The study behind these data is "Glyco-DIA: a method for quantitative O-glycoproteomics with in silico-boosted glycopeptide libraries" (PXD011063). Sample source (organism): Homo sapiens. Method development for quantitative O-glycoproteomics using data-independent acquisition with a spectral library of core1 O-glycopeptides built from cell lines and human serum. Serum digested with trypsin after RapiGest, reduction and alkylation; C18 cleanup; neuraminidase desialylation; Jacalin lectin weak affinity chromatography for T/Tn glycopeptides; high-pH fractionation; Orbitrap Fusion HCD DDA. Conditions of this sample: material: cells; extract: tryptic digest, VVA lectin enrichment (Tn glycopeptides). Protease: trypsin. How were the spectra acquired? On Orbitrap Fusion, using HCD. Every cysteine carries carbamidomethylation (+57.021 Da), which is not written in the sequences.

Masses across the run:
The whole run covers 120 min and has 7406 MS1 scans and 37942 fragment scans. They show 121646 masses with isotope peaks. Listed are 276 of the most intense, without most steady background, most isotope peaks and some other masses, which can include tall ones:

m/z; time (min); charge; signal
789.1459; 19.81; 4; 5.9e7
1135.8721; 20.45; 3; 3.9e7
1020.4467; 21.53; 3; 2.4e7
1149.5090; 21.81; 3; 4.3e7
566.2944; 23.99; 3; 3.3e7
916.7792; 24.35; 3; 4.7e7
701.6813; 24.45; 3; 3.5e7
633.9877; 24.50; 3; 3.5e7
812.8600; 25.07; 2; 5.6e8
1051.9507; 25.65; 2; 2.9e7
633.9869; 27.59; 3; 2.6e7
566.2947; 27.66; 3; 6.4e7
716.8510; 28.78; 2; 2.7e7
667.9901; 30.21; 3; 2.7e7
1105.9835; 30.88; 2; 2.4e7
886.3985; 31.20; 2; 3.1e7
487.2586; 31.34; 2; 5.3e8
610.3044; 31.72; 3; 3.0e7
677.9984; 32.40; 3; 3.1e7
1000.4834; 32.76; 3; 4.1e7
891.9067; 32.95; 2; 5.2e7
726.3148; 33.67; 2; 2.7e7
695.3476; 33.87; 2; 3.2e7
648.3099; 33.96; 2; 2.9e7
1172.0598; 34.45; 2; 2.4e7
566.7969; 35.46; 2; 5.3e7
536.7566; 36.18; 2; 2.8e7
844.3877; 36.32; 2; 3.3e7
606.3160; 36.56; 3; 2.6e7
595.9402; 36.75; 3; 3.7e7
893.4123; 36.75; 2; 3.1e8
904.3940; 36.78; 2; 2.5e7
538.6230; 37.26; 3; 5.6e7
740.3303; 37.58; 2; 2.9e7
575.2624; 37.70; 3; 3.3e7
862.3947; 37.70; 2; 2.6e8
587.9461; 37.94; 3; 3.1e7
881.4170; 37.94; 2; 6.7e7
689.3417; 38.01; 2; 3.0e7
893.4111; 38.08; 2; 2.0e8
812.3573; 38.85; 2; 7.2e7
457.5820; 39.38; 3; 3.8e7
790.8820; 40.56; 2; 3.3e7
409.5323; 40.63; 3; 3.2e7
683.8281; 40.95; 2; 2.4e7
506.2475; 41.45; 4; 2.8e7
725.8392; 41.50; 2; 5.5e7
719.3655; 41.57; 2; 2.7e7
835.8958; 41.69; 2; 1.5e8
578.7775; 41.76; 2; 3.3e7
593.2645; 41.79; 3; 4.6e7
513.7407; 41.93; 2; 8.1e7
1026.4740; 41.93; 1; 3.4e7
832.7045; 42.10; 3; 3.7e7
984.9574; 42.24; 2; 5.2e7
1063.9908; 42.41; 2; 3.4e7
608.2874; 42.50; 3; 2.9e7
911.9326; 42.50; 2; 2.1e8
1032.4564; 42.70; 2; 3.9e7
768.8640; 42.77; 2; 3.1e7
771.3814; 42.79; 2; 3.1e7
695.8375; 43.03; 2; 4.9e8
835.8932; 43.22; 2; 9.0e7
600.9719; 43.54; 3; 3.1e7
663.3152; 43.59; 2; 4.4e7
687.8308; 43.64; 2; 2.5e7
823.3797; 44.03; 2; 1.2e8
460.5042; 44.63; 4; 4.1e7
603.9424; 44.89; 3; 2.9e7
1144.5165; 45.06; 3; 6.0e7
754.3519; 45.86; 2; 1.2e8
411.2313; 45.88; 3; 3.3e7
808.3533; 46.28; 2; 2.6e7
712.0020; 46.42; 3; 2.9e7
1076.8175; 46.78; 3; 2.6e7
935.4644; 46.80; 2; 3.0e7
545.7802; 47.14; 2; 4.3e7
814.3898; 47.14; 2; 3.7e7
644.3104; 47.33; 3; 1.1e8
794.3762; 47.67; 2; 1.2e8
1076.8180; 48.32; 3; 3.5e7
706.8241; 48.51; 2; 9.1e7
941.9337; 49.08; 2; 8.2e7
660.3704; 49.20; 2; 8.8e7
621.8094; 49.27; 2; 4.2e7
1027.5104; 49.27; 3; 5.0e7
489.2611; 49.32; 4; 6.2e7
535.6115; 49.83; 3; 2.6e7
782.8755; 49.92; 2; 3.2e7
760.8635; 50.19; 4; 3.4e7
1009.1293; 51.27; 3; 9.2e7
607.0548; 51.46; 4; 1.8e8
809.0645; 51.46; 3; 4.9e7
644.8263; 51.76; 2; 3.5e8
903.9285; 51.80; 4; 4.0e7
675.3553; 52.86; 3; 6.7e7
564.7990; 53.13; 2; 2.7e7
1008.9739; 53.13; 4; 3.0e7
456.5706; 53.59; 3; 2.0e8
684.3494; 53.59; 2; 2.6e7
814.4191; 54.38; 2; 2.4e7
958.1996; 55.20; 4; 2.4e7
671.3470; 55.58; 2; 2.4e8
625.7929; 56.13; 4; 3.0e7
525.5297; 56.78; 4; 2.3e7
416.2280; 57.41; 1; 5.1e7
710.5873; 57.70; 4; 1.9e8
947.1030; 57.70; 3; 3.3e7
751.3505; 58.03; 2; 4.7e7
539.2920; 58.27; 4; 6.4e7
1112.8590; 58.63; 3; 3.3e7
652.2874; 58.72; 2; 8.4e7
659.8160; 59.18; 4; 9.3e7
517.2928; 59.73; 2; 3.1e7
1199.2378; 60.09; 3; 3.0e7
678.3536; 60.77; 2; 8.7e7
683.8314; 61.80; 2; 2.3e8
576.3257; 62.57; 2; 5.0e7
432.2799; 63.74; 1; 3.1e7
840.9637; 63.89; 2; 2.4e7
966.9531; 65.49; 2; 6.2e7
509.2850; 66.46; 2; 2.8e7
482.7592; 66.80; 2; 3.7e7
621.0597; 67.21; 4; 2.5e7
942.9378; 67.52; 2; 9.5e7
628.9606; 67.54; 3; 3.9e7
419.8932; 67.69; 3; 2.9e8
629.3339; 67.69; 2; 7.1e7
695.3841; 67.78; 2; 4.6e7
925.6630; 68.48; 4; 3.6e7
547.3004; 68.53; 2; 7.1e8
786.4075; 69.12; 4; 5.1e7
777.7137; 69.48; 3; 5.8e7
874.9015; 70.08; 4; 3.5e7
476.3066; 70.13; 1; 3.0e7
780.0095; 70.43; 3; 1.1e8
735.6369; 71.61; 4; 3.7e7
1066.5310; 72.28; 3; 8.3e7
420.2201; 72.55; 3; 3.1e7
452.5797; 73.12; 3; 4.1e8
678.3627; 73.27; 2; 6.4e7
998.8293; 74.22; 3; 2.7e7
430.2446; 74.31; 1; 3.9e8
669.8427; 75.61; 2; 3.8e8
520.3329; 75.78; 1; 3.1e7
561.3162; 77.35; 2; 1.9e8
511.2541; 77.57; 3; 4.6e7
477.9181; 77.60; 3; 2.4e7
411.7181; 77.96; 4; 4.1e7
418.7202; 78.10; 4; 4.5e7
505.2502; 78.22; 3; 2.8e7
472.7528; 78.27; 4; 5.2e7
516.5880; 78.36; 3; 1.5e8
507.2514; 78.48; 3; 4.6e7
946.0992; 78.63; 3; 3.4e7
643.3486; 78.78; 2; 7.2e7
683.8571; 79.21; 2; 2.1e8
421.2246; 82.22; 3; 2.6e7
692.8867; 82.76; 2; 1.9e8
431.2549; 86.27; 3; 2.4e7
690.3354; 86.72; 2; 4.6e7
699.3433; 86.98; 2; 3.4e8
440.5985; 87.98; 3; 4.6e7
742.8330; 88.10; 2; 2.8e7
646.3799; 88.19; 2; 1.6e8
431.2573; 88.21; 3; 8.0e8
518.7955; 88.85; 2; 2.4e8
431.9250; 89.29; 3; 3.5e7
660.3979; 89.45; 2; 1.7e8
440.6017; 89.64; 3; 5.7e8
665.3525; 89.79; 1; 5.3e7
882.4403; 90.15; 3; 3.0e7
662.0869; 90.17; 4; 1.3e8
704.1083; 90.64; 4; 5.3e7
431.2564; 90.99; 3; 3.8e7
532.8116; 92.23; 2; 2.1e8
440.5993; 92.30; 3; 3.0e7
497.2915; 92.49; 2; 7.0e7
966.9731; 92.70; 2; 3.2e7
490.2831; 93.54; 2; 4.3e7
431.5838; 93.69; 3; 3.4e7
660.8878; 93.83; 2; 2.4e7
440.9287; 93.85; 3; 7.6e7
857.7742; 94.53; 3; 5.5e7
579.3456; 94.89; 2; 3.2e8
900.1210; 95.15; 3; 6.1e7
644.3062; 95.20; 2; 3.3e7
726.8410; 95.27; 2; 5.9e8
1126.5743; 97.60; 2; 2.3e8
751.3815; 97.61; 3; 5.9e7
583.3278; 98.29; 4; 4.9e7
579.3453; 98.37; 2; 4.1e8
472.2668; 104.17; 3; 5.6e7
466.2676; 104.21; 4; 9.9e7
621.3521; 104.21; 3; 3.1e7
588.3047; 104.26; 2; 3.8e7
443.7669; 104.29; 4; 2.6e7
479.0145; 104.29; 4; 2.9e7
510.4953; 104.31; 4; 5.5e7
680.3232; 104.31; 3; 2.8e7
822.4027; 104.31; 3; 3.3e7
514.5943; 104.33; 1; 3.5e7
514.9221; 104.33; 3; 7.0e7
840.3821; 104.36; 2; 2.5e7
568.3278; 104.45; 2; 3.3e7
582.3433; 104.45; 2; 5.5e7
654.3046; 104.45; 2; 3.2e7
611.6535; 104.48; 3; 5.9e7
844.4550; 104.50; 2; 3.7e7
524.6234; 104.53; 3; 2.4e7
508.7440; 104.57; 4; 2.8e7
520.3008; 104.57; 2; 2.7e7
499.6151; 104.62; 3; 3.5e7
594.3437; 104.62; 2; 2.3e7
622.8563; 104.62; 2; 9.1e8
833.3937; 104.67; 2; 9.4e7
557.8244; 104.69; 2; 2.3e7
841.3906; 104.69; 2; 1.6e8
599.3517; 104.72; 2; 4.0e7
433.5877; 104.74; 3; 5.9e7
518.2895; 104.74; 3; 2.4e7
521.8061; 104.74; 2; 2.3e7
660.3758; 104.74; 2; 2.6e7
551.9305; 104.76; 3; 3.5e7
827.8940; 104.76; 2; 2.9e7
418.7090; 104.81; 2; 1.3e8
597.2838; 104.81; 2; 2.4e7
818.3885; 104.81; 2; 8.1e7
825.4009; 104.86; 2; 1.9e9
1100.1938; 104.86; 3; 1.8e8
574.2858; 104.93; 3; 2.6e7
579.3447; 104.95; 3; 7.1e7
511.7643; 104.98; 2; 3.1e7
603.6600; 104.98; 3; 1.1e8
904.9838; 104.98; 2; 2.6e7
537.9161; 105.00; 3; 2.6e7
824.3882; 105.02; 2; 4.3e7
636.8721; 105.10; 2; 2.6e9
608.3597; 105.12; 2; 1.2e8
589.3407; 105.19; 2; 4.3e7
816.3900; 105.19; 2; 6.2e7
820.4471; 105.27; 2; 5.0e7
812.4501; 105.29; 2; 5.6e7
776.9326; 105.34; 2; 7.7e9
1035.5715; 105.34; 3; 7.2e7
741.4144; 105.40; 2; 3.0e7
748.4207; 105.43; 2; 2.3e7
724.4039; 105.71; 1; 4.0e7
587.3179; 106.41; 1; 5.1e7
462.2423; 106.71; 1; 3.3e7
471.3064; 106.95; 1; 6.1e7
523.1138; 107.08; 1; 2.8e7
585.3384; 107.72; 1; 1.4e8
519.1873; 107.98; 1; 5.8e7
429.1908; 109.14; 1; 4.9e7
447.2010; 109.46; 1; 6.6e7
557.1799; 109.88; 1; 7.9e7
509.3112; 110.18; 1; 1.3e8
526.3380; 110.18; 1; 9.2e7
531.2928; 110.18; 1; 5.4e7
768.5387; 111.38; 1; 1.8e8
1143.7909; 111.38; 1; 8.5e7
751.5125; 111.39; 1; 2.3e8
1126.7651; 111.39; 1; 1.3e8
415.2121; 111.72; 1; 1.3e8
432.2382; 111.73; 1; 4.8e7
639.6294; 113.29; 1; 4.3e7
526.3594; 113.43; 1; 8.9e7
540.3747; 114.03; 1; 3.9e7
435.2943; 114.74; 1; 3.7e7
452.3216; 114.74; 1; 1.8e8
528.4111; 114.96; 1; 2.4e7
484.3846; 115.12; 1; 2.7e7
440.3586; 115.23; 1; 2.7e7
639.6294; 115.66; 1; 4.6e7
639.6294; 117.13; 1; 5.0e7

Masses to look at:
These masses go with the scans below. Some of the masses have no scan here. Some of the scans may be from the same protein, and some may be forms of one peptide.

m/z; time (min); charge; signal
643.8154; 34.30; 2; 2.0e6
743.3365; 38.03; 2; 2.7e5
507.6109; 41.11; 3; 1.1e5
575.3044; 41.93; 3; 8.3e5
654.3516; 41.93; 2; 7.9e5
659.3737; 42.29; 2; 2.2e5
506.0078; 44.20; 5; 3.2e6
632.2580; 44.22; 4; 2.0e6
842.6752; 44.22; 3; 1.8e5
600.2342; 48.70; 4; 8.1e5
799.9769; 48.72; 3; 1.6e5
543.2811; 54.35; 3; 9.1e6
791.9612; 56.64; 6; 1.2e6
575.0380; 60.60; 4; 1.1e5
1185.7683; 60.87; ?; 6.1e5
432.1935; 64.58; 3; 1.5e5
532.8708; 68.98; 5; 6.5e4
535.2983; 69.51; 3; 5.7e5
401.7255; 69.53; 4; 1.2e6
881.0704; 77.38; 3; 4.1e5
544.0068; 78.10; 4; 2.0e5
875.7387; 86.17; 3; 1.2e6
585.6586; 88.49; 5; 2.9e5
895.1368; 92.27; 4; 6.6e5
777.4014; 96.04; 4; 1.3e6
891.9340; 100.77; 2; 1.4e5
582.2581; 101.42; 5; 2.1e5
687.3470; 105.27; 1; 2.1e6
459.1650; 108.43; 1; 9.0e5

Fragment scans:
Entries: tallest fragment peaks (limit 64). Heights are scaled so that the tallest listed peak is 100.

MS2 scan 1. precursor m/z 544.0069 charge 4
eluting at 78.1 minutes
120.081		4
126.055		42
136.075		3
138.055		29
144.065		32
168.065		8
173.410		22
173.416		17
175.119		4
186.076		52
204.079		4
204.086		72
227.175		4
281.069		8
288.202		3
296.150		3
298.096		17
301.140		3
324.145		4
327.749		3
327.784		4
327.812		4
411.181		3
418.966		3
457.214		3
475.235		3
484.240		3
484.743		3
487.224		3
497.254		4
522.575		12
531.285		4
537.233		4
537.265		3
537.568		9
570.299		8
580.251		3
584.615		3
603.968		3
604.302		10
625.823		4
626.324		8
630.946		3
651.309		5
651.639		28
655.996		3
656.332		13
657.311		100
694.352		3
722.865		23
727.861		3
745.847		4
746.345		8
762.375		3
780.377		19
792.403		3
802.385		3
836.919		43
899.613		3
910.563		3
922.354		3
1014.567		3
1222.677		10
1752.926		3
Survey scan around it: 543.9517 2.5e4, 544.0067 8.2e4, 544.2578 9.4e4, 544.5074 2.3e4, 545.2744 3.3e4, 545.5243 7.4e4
First choice: CHIDGHPRPT(+203.08)YQWFR
How sure: 90%
Source protein: Inactive tyrosine-protein kinase 7 (PTK7, Q13308)
Explained peaks:
657.311 → Y0^3+
204.086 → ox HexNAc
186.076 → ox HexNAc-H2O
836.919 → y13^2+
144.065 → ox HexNAc fragment
138.055 → ox HexNAc fragment
722.865 → y11^2+
780.377 → y12^2+
298.096 → b2
168.065 → ox HexNAc-2H2O
120.081 → imm(F)
625.823 → y9^2+
175.119 → y1
694.352 → y10^2+
136.075 → imm(Y)
418.966 → y13^4+
487.224 → b8^2+
603.968 → y14^3+
411.181 → b3

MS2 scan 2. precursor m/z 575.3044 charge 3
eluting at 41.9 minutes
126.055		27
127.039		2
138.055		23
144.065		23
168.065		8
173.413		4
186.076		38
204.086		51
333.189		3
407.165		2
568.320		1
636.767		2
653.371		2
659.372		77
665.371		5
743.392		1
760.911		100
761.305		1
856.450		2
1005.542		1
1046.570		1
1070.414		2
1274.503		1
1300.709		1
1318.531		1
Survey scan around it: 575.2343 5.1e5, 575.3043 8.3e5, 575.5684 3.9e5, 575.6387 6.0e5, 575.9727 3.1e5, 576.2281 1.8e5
First choice: no confident match

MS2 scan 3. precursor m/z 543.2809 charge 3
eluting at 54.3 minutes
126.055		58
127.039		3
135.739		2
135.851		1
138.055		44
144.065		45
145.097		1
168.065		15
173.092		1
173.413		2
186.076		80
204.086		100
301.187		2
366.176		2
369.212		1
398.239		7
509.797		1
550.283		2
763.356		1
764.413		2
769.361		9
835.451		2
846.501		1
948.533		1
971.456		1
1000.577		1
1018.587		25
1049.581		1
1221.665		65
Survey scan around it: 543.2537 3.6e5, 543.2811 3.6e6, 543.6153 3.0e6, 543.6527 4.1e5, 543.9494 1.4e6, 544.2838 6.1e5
First choice: unknown

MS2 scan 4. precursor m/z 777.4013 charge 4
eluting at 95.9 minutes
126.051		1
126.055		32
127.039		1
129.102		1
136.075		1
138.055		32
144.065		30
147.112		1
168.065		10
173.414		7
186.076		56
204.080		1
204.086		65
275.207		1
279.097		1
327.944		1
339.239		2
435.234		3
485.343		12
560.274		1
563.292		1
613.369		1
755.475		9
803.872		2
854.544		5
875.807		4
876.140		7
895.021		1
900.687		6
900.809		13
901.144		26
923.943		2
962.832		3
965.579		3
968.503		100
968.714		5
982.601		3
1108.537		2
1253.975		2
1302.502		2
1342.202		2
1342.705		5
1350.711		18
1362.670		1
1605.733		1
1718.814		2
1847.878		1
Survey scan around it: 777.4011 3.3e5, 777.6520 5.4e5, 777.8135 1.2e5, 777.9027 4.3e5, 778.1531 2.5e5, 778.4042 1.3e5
First choice: not identified

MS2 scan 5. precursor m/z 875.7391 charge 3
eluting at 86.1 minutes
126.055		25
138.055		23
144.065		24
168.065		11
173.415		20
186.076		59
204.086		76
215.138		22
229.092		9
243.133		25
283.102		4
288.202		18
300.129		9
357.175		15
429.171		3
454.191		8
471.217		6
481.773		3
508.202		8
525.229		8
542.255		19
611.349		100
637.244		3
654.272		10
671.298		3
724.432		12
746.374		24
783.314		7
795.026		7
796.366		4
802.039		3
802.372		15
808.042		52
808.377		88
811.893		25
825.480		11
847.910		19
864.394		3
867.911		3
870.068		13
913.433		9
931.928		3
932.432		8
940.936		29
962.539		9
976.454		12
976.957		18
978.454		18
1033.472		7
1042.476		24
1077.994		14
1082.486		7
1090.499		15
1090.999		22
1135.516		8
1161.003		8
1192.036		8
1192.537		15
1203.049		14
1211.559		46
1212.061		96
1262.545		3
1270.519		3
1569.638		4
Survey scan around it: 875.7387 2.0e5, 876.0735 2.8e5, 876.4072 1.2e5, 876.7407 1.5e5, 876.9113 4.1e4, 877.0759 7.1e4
First choice: LENNAEEMGDEEVHT(+203.08)IPPELR
How sure: 90%
Source protein: Transforming growth factor beta receptor type 3 (TGFBR3, Q03167)
Explained peaks:
611.349 → y5
1212.061 → Y0^2+ isotope
808.377 → Y0^3+ isotope
204.086 → ox HexNAc
186.076 → ox HexNAc-H2O
808.042 → Y0^3+
1211.559 → Y0^2+
940.936 → y16^2+
811.893 → y14^2+
243.133 → b2
144.065 → ox HexNAc fragment
746.374 → y13^2+
138.055 → ox HexNAc fragment
215.138 → a2
1090.999 → y19^2+ isotope
542.255 → b5
288.202 → y2
976.957 → y17^2+ isotope
357.175 → b3
1090.499 → y19^2+
976.454 → y17^2+
724.432 → y6
168.065 → ox HexNAc-2H2O
825.480 → y7
654.272 → b6-17
300.129 → internal NNA
229.092 → internal NN
962.539 → y8
454.191 → b4-17
525.229 → b5-17
783.314 → b7-17
1033.472 → y18^2+
471.217 → b4
931.928 → y16-18^2+
671.298 → b6
481.773 → y8^2+
429.171 → internal ENNA

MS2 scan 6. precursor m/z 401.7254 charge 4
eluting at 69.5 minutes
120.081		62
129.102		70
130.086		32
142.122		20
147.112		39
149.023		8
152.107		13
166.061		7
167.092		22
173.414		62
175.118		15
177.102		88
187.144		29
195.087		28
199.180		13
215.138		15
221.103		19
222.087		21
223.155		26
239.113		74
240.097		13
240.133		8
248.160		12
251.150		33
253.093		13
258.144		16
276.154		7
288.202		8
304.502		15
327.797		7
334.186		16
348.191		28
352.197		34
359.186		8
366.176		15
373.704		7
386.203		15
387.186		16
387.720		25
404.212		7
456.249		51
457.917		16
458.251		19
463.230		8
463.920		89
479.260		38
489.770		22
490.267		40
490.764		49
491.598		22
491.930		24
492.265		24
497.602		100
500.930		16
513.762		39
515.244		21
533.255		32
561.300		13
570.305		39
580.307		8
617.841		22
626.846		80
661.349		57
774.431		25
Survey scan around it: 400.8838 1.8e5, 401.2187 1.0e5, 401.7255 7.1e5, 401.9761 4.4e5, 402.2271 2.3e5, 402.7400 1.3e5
First choice: LTHLIDHLKEQEK
How sure: 99%
Source protein: Pericentriolar material 1 protein (PCM1, Q15154)
Explained peaks:
497.602 → y12^3+
463.920 → y11^3+
626.846 → y10^2+
239.113 → internal TH
129.102 → y1-18
661.349 → y5
456.249 → y7^2+
147.112 → y1
570.305 → y9^2+
513.762 → y8^2+
479.260 → internal HLID
352.197 → b3
251.150 → internal HL
130.086 → y1-17
533.255 → y4
187.144 → a2
348.191 → y11^4+
223.155 → internal HL-28
387.720 → y6^2+
774.431 → y6
617.841 → y10-18^2+
515.244 → y4-18
221.103 → internal TH-18
258.144 → y2-18
334.186 → b3-18
387.186 → y3-17
304.502 → y7^3+
366.176 → internal IDH
386.203 → y3-18
215.138 → b2
253.093 → internal DH
561.300 → y9-18^2+
404.212 → y3
276.154 → y2

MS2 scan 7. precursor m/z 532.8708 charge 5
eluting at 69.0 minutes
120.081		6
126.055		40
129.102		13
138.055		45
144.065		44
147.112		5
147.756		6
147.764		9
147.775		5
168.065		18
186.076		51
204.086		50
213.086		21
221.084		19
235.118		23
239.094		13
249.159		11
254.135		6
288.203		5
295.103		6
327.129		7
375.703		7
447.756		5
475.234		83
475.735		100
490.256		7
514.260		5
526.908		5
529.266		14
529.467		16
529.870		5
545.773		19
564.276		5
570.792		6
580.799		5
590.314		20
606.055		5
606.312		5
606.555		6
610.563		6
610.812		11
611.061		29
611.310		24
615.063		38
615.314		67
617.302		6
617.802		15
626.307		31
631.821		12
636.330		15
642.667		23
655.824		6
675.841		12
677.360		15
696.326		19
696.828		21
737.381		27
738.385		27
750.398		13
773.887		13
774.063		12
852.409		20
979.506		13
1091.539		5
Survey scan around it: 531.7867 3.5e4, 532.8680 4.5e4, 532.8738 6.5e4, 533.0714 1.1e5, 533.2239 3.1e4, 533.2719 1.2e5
First choice: HPEVTLPHPDQVQTQHSHLTR with O-linked sugar of composition HexNAc1 (+203.079 Da); the site is not settled
How sure: 90%
Source protein: Leucine-rich repeat-containing protein 37A (LRRC37A, A6NMS7) (or a close relative)
Explained peaks:
615.314 → Y0^4+ isotope
186.076 → ox HexNAc-H2O
204.086 → ox HexNAc
138.055 → ox HexNAc fragment
144.065 → ox HexNAc fragment
615.063 → Y0^4+
626.307 → b11^2+
235.118 → b2
545.773 → y9-17^2+
168.065 → ox HexNAc-2H2O
677.360 → b6
750.398 → y6
979.506 → y8
773.887 → y13^2+
675.841 → b12^2+
774.063 → y20^3+
375.703 → y6^2+
490.256 → y8^2+
617.302 → b11-18^2+
1091.539 → b19^2+
564.276 → b5

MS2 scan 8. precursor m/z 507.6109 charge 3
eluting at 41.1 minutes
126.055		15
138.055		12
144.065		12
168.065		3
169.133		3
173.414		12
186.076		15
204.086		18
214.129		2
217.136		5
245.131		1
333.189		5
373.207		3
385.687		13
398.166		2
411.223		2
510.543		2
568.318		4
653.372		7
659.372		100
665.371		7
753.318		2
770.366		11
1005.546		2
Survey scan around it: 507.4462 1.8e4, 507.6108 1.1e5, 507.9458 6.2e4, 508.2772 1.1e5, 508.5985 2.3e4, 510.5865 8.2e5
First choice: no reliable match

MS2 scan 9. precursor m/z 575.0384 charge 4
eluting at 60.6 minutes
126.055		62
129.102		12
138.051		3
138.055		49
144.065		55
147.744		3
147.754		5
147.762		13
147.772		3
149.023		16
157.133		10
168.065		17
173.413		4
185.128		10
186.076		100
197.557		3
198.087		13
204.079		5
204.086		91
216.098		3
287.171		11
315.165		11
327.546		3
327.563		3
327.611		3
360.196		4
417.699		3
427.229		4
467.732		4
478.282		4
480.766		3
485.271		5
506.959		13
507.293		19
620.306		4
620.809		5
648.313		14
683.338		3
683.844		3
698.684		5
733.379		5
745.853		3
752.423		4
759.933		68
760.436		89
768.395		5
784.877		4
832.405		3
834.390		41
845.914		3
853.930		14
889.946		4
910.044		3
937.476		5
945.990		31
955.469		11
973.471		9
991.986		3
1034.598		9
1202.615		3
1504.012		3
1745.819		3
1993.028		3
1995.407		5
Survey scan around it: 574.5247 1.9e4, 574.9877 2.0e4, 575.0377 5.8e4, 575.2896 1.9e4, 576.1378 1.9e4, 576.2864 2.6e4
First choice: unknown

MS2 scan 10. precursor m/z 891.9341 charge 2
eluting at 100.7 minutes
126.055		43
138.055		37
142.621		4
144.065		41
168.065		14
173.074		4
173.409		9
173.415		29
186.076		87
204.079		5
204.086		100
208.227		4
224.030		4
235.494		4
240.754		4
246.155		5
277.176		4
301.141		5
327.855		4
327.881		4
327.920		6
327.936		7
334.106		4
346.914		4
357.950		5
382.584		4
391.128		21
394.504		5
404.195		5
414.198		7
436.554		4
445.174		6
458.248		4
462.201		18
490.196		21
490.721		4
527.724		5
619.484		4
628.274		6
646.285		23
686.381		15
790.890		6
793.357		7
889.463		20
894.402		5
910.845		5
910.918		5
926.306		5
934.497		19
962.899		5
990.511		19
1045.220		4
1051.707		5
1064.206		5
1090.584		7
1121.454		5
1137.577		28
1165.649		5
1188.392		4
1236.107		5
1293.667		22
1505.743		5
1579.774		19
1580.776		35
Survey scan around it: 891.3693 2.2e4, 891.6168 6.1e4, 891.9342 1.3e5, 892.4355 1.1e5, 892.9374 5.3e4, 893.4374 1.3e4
First choice: SDMGVGVFTPTIEAR plus O-linked sugar of composition HexNAc1 (+203.079 Da), site not determined
How sure: 90%
Source protein: Receptor-type tyrosine-protein phosphatase F (PTPRF, P10586)
Explained peaks:
204.086 → ox HexNAc
186.076 → ox HexNAc-H2O
144.065 → ox HexNAc fragment
138.055 → ox HexNAc fragment
1580.776 → Y0 isotope
646.285 → b7
490.196 → b5
391.128 → b4
934.497 → y8
1579.774 → Y0
462.201 → a5
686.381 → y6
168.065 → ox HexNAc-2H2O
1090.584 → y10
793.357 → b8
628.274 → b7-18
894.402 → b9
246.155 → y2
334.106 → b3

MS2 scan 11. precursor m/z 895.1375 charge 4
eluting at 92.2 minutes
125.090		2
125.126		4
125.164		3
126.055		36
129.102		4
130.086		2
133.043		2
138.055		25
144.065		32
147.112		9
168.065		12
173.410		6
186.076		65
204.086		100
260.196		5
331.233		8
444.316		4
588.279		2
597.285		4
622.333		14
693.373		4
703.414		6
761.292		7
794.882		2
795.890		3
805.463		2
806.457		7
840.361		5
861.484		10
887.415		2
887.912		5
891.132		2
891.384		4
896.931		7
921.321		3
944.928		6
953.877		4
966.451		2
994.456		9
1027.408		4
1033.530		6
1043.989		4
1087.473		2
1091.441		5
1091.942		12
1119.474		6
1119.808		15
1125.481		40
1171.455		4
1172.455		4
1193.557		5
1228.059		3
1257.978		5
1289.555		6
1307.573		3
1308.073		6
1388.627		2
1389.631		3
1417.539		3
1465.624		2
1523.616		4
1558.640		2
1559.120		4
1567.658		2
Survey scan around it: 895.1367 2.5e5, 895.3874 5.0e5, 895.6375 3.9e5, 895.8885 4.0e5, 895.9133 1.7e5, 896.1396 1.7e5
First choice: DKSDEADCPLGTCRGDEFQCGDGTCVLAIK + O-linked sugar of composition HexNAc1 (+203.079 Da) (site open)
How sure: 90%
Source protein: Low-density lipoprotein receptor-related protein 8 (LRP8, Q14114)
Explained peaks:
204.086 → ox HexNAc
186.076 → ox HexNAc-H2O
1125.481 → Y0^3+
144.065 → ox HexNAc fragment
138.055 → ox HexNAc fragment
168.065 → ox HexNAc-2H2O
1091.942 → b19^2+ isotope
861.484 → y8
147.112 → y1
331.233 → y3
761.292 → b7
1308.073 → y23^2+ isotope
1033.530 → y10
703.414 → y6
1193.557 → y11
1091.441 → b19^2+
260.196 → y2
1027.408 → b18^2+
953.877 → b17^2+
444.316 → y4
1171.455 → b20^2+
129.102 → y1-18
597.285 → y11^2+
1307.573 → y23^2+
921.321 → b8
133.043 → imm(C(cam))
130.086 → y1-17
588.279 → y11-18^2+

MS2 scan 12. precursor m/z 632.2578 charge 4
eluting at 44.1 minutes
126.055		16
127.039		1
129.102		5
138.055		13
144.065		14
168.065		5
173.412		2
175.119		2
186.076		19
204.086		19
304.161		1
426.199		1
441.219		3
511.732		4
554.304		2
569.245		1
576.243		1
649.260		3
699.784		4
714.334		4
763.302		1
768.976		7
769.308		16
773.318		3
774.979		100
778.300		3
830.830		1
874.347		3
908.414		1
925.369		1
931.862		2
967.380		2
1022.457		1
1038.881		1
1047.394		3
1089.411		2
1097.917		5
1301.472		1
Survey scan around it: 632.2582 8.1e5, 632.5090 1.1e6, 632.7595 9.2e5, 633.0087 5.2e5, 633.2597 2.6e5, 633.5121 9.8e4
First choice: KTCADSDFTCDNGHCIHER plus O-linked sugar of composition HexNAc1 (+203.079 Da), site not determined
How sure: 90%
Source protein: Low-density lipoprotein receptor-related protein 8 (LRP8, Q14114)
Explained peaks:
774.979 → Y0^3+
204.086 → ox HexNAc
186.076 → ox HexNAc-H2O
144.065 → ox HexNAc fragment
138.055 → ox HexNAc fragment
1097.917 → y18^2+
168.065 → ox HexNAc-2H2O
714.334 → y5
699.784 → y11^2+
511.732 → y8^2+
773.318 → y12^2+
1047.394 → y17^2+
874.347 → y14^2+
649.260 → y10^2+
441.219 → y3
778.300 → b7
175.119 → y1
967.380 → y16^2+
931.862 → y15^2+
1089.411 → y18-17^2+
554.304 → y4
426.199 → y6^2+
576.243 → b5
925.369 → b8
1022.457 → y8
569.245 → y9^2+
908.414 → y7
304.161 → y2
830.830 → y13^2+
1301.472 → b11
1038.881 → y17-17^2+

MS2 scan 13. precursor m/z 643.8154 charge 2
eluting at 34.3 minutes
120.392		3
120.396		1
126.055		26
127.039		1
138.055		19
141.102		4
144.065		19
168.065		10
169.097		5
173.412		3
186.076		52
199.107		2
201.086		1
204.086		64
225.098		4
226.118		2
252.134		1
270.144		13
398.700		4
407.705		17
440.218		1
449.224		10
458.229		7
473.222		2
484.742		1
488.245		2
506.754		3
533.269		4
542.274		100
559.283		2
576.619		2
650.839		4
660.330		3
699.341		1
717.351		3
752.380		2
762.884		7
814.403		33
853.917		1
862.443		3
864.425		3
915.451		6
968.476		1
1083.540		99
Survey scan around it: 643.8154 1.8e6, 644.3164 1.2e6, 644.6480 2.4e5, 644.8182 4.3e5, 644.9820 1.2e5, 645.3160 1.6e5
First choice: APTPGTASREP with O-linked sugar of composition HexNAc1 (+203.079 Da); the site is not settled
How sure: 90%
Source protein: von Willebrand factor A domain-containing protein 1 (VWA1, Q6PCB0)
Explained peaks:
542.274 → Y0^2+
1083.540 → Y0
204.086 → ox HexNAc
186.076 → ox HexNAc-H2O
814.403 → y8
138.055 → ox HexNAc fragment
144.065 → ox HexNAc fragment
407.705 → y8^2+
270.144 → b3
449.224 → y9-18^2+
168.065 → ox HexNAc-2H2O
458.229 → y9^2+
915.451 → y9
169.097 → b2
398.700 → y8-18^2+
141.102 → a2
717.351 → y7
506.754 → y10^2+
660.330 → y6
559.283 → y5
199.107 → internal PT
488.245 → y4
968.476 → b10
699.341 → y7-18
252.134 → b3-18
484.742 → b10^2+

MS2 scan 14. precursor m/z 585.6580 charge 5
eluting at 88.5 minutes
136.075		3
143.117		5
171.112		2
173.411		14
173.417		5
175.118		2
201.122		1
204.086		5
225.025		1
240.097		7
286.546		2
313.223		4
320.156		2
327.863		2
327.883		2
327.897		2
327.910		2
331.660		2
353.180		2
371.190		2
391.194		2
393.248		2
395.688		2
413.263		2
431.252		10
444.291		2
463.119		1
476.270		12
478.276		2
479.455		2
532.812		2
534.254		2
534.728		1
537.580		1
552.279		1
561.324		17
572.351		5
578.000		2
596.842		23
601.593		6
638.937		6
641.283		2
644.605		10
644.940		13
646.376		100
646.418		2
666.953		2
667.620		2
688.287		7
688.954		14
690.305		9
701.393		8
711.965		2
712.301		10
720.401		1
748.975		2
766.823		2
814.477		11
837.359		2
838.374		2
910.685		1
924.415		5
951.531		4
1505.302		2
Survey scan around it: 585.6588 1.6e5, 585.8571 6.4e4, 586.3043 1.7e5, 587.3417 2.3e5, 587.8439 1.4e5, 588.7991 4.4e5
First choice: EQLYQQAMEEAAWHHM(+15.99)PHPSDSER isolated at M+1
How sure: 75%
Lower-ranked matches: EQLYQQAMEEAAW(+15.99)HHMPHPSDSER isolated at M+1 (5%); EQLYQQAM(+15.99)EEAAWHHMPHPSDSER isolated at M+1 (5%)
Positional isomers that this scan does not fully resolve.
Source protein: CCR4-NOT transcription complex subunit 3 (CNOT3, O75175)
Explained peaks, assuming the first:
644.940 → y16^3+ isotope
712.301 → y18^3+ isotope
644.605 → y16^3+
690.305 → y6
240.097 → b2-18
688.287 → y17^3+
601.593 → y15^3+
924.415 → y8
136.075 → imm(Y)
711.965 → y18^3+
837.359 → y14^2+
353.180 → b3-18
371.190 → b3
391.194 → y3
534.254 → b4
175.118 → y1

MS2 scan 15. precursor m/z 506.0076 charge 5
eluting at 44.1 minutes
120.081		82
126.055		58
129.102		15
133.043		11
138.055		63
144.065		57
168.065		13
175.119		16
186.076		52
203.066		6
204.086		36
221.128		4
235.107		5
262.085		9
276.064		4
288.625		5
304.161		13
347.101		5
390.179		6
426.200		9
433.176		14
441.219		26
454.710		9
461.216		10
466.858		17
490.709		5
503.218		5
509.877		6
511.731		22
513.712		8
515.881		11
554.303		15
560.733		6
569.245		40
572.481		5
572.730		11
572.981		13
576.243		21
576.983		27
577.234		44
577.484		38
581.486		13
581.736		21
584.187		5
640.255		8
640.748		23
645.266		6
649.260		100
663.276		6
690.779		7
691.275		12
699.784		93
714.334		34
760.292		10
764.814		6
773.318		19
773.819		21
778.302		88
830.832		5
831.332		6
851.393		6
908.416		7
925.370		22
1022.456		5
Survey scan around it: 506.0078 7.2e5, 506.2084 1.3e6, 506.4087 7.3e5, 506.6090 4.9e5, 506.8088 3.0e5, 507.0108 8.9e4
First choice: KTCADSDFTCDNGHCIHER + O-linked sugar of composition HexNAc1 (+203.079 Da) (site open)
How sure: 90%
Source protein: Low-density lipoprotein receptor-related protein 8 (LRP8, Q14114)
Explained peaks:
649.260 → y10^2+
699.784 → y11^2+
778.302 → b7
120.081 → imm(F)
138.055 → ox HexNAc fragment
144.065 → ox HexNAc fragment
186.076 → ox HexNAc-H2O
569.245 → y9^2+
204.086 → ox HexNAc
714.334 → y5
441.219 → y3
640.748 → y10-17^2+
511.731 → y8^2+
925.370 → b8
773.819 → y12^2+ isotope
576.243 → b5
581.736 → Y0^4+ isotope
773.318 → y12^2+
466.858 → y11^3+
175.119 → y1
554.303 → y4
433.176 → y10^3+
168.065 → ox HexNAc-2H2O
581.486 → Y0^4+
304.161 → y2
691.275 → y11-17^2+
515.881 → y12^3+
133.043 → imm(C(cam))
760.292 → b7-18
461.216 → b4
262.085 → internal TC
454.710 → y7^2+
426.200 → y6^2+
513.712 → b9^2+
640.255 → y10-18^2+
690.779 → y11-18^2+
908.416 → y7
663.276 → b6
831.332 → y13^2+ isotope
390.179 → b3
560.733 → y9-17^2+
203.066 → internal DS
851.393 → y6
503.218 → y8-17^2+
830.832 → y13^2+
1022.456 → y8
347.101 → internal CAD
288.625 → b5^2+
276.064 → internal CD

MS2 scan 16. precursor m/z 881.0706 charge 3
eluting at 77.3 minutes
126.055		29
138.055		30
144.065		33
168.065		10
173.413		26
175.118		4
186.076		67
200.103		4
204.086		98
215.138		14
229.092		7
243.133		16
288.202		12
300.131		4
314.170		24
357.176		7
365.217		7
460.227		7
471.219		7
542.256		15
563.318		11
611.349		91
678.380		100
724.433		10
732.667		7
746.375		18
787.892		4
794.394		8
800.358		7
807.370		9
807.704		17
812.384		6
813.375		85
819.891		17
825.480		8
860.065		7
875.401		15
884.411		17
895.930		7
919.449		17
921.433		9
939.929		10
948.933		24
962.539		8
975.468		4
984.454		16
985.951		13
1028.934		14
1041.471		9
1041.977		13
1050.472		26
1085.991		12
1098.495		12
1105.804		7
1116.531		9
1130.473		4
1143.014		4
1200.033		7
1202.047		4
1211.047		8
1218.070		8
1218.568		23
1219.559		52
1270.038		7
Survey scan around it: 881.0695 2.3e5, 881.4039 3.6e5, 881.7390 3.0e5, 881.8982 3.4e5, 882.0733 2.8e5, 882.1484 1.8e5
First choice: LENNAEEM(+15.99)GDEEVHT(+203.08)IPPELR
How sure: 90%
Source protein: Transforming growth factor beta receptor type 3 (TGFBR3, Q03167)
Explained peaks:
204.086 → ox HexNAc
611.349 → y5
813.375 → Y0^3+
186.076 → ox HexNAc-H2O
1219.559 → Y0^2+
144.065 → ox HexNAc fragment
138.055 → ox HexNAc fragment
948.933 → y16^2+
746.375 → y13^2+
884.411 → y15^2+
819.891 → y14^2+
243.133 → b2
984.454 → y17^2+
542.256 → b5
875.401 → y15-18^2+
215.138 → a2
1041.977 → y18^2+ isotope
288.202 → y2
1098.495 → y19^2+
168.065 → ox HexNAc-2H2O
939.929 → y16-18^2+
724.433 → y6
1041.471 → y18^2+
962.539 → y8
825.480 → y7
357.176 → b3
471.219 → b4
229.092 → internal NN
732.667 → y19^3+
175.118 → y1
787.892 → y14-64^2+
300.131 → internal NNA

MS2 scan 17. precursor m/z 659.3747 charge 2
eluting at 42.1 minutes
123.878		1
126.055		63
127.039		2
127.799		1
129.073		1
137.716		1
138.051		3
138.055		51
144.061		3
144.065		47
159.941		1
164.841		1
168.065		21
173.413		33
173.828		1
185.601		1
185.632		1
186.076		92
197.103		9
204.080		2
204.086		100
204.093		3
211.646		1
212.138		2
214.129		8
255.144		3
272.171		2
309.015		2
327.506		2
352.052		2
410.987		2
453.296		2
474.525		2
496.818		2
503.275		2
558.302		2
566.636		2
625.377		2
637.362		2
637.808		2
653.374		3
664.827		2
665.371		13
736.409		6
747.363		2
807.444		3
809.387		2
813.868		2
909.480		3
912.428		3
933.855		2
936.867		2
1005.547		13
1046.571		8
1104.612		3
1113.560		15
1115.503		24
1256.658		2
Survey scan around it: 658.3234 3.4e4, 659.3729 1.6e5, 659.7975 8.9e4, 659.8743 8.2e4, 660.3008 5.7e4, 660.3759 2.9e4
First choice: GRVPTAAPPAQPR
How sure: 90%
Source protein: Alpha-1,3-mannosyl-glycoprotein 2-beta-N-acetylglucosaminyltransferase (MGAT1, P26572)
Explained peaks:
665.371 → y6
1005.547 → y10
197.103 → b2-17
214.129 → b2
1046.571 → b11
736.409 → y7
1104.612 → y11
653.374 → b7
255.144 → y2-17
807.444 → y8
503.275 → y10^2+
272.171 → y2
625.377 → a7

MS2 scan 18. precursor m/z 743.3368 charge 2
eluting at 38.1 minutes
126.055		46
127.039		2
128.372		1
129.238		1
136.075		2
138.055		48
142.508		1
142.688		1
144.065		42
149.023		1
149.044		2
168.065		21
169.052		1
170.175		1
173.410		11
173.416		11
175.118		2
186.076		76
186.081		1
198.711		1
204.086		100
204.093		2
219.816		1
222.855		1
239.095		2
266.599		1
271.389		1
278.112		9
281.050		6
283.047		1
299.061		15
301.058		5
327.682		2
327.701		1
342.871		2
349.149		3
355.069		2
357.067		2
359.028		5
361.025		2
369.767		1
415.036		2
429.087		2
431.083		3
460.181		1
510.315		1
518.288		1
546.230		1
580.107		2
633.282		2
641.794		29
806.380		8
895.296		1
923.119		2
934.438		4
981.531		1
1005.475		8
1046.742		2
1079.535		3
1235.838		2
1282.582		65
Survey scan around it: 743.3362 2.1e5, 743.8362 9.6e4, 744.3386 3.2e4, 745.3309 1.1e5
First choice: YNAQCQET(+203.08)IR
How sure: 90%
Source protein: Midkine (MDK, P21741)
Explained peaks:
204.086 → ox HexNAc
186.076 → ox HexNAc-H2O
1282.582 → Y0
138.055 → ox HexNAc fragment
144.065 → ox HexNAc fragment
641.794 → Y0^2+
168.065 → ox HexNAc-2H2O
278.112 → b2
806.380 → y6
1005.475 → y8
934.438 → y7
349.149 → b3
136.075 → imm(Y)
175.118 → y1
460.181 → b4-17
518.288 → y4

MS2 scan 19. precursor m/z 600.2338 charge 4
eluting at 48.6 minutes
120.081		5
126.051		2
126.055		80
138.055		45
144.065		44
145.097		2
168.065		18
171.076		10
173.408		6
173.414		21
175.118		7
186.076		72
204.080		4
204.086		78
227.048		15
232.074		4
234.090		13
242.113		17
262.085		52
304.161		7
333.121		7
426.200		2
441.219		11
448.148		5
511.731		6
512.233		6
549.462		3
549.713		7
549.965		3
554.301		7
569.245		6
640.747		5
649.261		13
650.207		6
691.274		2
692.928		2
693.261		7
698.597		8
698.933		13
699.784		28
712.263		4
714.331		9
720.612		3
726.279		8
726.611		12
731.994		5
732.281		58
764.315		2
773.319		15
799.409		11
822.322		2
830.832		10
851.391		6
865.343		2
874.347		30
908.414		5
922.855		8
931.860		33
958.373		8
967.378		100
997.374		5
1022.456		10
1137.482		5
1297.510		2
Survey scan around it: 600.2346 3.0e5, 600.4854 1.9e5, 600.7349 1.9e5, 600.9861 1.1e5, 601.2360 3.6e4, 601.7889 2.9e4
First choice: TCADSDFTCDNGHCIHER with O-linked sugar of composition HexNAc1 (+203.079 Da) (unlocalised)
How sure: 90%
Source protein: Low-density lipoprotein receptor-related protein 8 (LRP8, Q14114)
Explained peaks:
967.378 → y16^2+
204.086 → ox HexNAc
186.076 → ox HexNAc-H2O
732.281 → Y0^3+
262.085 → b2
138.055 → ox HexNAc fragment
144.065 → ox HexNAc fragment
931.860 → y15^2+
874.347 → y14^2+
699.784 → y11^2+
168.065 → ox HexNAc-2H2O
773.319 → y12^2+
698.933 → y17^3+ isotope
649.261 → y10^2+
234.090 → a2
441.219 → y3
830.832 → y13^2+
1022.456 → y8
714.331 → y5
958.373 → y16-18^2+
698.597 → y17^3+
922.855 → y15-18^2+
304.161 → y2
554.301 → y4
333.121 → b3
175.118 → y1
549.713 → Y0^4+ isotope
512.233 → y8^2+ isotope
511.731 → y8^2+
650.207 → b6
851.391 → y6
569.245 → y9^2+
448.148 → b4
640.747 → y10-17^2+
120.081 → imm(F)
1137.482 → y9
908.414 → y7
232.074 → internal CA
204.080 → internal CA-28
549.965 → Y0^4+ 2nd isotope
549.462 → Y0^4+
691.274 → y11-17^2+
1297.510 → y10
764.315 → y12-18^2+
865.343 → y14-18^2+
822.322 → y13-17^2+
426.200 → y6^2+

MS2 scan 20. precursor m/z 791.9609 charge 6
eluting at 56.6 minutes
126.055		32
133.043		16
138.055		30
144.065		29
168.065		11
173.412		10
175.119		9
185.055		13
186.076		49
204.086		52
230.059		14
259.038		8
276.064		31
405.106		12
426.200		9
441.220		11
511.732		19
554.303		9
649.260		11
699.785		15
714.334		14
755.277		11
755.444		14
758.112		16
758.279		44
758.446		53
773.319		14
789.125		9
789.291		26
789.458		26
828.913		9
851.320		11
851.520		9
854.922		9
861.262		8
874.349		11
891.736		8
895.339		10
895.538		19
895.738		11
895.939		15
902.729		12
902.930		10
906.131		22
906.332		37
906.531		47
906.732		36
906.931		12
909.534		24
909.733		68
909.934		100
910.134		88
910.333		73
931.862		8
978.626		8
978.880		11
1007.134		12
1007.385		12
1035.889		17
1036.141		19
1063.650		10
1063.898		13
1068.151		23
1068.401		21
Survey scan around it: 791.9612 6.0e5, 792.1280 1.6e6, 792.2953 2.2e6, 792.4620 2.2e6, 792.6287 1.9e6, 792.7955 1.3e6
First choice: none found

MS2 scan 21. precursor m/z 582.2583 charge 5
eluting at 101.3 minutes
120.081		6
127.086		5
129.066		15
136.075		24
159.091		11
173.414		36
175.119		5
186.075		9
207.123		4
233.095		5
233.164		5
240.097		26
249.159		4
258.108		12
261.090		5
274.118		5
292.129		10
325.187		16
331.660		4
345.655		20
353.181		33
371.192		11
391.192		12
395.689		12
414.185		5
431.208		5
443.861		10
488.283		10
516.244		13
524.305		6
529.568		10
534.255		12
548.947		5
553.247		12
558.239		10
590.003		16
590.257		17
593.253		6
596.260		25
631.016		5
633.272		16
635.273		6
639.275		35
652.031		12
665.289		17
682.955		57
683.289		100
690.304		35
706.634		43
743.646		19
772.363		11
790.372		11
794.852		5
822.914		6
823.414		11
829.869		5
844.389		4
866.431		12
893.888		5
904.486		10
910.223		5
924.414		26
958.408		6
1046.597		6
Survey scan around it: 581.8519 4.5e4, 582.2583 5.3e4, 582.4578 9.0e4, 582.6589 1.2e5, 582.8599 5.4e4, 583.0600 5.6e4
First choice: EQLYQQAMEEAAWHHMPHPSDSER
How sure: 99%
Source protein: CCR4-NOT transcription complex subunit 3 (CNOT3, O75175)
Explained peaks:
683.289 → y17^3+ isotope
682.955 → y17^3+
706.634 → y18^3+
690.304 → y6
639.275 → y16^3+
353.181 → b3-18
924.414 → y8
240.097 → b2-18
596.260 → y15^3+
136.075 → imm(Y)
345.655 → y6^2+
665.289 → y11^2+
516.244 → b4-18
534.255 → b4
258.108 → b2
553.247 → y14^3+
391.192 → y3
772.363 → b6-18
159.091 → imm(W)
371.192 → b3
790.372 → b6
443.861 → y11^3+
292.129 → internal YQ
529.568 → y13^3+
593.253 → y5
958.408 → y16^2+
261.090 → internal ME
175.119 → y1
233.095 → internal ME-28
414.185 → y7^2+
893.888 → y15^2+
844.389 → b7-17

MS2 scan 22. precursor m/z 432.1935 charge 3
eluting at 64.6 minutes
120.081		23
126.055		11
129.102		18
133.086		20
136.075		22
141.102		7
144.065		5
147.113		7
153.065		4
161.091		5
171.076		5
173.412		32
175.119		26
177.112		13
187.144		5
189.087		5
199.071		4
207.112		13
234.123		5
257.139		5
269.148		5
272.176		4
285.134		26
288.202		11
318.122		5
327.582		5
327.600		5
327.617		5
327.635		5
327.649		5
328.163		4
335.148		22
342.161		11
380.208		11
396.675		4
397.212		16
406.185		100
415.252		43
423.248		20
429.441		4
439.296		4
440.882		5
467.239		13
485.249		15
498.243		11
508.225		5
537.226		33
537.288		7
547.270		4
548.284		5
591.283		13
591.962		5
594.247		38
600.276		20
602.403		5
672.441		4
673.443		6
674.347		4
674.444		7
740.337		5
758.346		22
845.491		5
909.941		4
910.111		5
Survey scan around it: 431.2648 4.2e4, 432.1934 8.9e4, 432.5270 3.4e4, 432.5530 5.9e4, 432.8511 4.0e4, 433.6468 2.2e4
First choice: HFLSDTGMACR
How sure: 99%
Source protein: 5'-nucleotidase domain-containing protein 1 (NT5DC1, Q5TFE4)
Explained peaks:
406.185 → y3
594.247 → y5
537.226 → y4
175.119 → y1
285.134 → b2
120.081 → imm(F)
335.148 → y2
758.346 → b7
600.276 → b5
485.249 → b4
467.239 → b4-18
342.161 → b6-18^2+
380.208 → b3-18
234.123 → b4-18^2+
318.122 → y2-17
740.337 → b7-18
257.139 → a2

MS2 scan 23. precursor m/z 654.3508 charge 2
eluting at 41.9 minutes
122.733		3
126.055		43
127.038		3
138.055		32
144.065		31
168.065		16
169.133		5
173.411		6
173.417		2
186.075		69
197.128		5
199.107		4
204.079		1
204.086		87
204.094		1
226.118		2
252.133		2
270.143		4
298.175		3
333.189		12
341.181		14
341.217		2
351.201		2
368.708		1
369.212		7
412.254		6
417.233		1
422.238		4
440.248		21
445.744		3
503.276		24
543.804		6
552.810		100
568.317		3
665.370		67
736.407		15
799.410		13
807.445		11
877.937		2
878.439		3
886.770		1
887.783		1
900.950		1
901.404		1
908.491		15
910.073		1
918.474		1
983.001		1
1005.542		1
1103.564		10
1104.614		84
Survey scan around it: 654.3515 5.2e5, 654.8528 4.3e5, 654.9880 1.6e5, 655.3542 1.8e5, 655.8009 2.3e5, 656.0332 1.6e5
First choice: VPT(+203.08)AAPPAQPR
How sure: 90%
Source protein: Alpha-1,3-mannosyl-glycoprotein 2-beta-N-acetylglucosaminyltransferase (MGAT1, P26572)
Explained peaks:
552.810 → Y0^2+
204.086 → ox HexNAc
1104.614 → Y0
186.075 → ox HexNAc-H2O
665.370 → y6
138.055 → ox HexNAc fragment
144.065 → ox HexNAc fragment
503.276 → y10^2+
440.248 → b5
168.065 → ox HexNAc-2H2O
736.407 → y7
908.491 → y9
341.181 → internal PTAA
333.189 → y6^2+
807.445 → y8
369.212 → b4
412.254 → a5
169.133 → a2
197.128 → b2
199.107 → internal PT
422.238 → b5-18
270.143 → internal PTA
568.317 → y5
298.175 → b3
445.744 → y9-18^2+
341.217 → a4
252.133 → internal PTA-18
226.118 → internal QP
351.201 → b4-18
1005.542 → y10
368.708 → y7^2+

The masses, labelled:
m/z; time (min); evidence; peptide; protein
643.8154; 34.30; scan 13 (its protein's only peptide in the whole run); APTPGTASREP and O-linked sugar of composition HexNAc1 (+203.079 Da), position not fixed by the fragments; VWA1 (rests on one peptide)
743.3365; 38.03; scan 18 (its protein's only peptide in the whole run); YNAQCQET(+203.08)IR; MDK (rests on one peptide)
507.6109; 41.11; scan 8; unassigned; -
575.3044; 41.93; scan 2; unassigned; -
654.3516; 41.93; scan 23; VPT(+203.08)AAPPAQPR; MGAT1
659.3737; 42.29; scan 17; GRVPTAAPPAQPR; MGAT1
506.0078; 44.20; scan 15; KTCADSDFTCDNGHCIHER + O-linked sugar of composition HexNAc1 (+203.079 Da) (site open); LRP8
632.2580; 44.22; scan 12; KTCADSDFTCDNGHCIHER, carrying O-linked sugar of composition HexNAc1 (+203.079 Da) at an undetermined site; LRP8
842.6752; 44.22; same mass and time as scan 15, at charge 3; KTCADSDFTCDNGHCIHER + O-linked sugar of composition HexNAc1 (+203.079 Da) (site open); LRP8
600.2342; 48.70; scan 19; TCADSDFTCDNGHCIHER with O-linked sugar of composition HexNAc1 (+203.079 Da); the site is not settled; LRP8
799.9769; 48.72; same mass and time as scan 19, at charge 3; TCADSDFTCDNGHCIHER + O-linked sugar of composition HexNAc1 (+203.079 Da) (site open); LRP8
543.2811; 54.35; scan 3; unassigned; -
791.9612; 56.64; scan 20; unassigned; -
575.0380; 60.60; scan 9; unassigned; -
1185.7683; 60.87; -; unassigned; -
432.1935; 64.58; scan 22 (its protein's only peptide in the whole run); HFLSDTGMACR; NT5DC1 (rests on one peptide)
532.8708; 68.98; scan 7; HPEVTLPHPDQVQTQHSHLTR and O-linked sugar of composition HexNAc1 (+203.079 Da), position not fixed by the fragments; LRRC37A (or a close relative)
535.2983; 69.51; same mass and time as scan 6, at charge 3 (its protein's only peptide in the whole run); LTHLIDHLKEQEK; PCM1 (rests on one peptide)
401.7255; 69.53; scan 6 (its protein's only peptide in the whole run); LTHLIDHLKEQEK; PCM1 (rests on one peptide)
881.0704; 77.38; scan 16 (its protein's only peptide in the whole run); LENNAEEM(+15.99)GDEEVHT(+203.08)IPPELR; TGFBR3 (rests on one peptide)
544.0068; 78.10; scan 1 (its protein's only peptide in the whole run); CHIDGHPRPT(+203.08)YQWFR; PTK7 (rests on one peptide)
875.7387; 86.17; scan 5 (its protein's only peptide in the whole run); LENNAEEMGDEEVHT(+203.08)IPPELR; TGFBR3 (rests on one peptide)
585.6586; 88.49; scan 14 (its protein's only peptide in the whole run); EQLYQQAMEEAAWHHM(+15.99)PHPSDSER isolated at M+1 (site uncertain); CNOT3 (rests on one peptide)
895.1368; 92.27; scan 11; DKSDEADCPLGTCRGDEFQCGDGTCVLAIK + O-linked sugar of composition HexNAc1 (+203.079 Da) (site open); LRP8
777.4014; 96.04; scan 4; unassigned; -
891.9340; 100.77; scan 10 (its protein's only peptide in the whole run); SDMGVGVFTPTIEAR + O-linked sugar of composition HexNAc1 (+203.079 Da) (site open); PTPRF (rests on one peptide)
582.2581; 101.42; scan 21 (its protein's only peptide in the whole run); EQLYQQAMEEAAWHHMPHPSDSER; CNOT3 (rests on one peptide)
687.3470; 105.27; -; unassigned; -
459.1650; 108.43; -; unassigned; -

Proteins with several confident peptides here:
- Scans 11, 12, 15 and 19: 3 peptides of Low-density lipoprotein receptor-related protein 8 (LRP8, Q14114). These scans cover residues 84-102 and 287-316 of its 963 residues.
- Scans 17 and 23: 2 peptides of Alpha-1,3-mannosyl-glycoprotein 2-beta-N-acetylglucosaminyltransferase (MGAT1, P26572). These scans cover residues 84-96 of its 445 residues.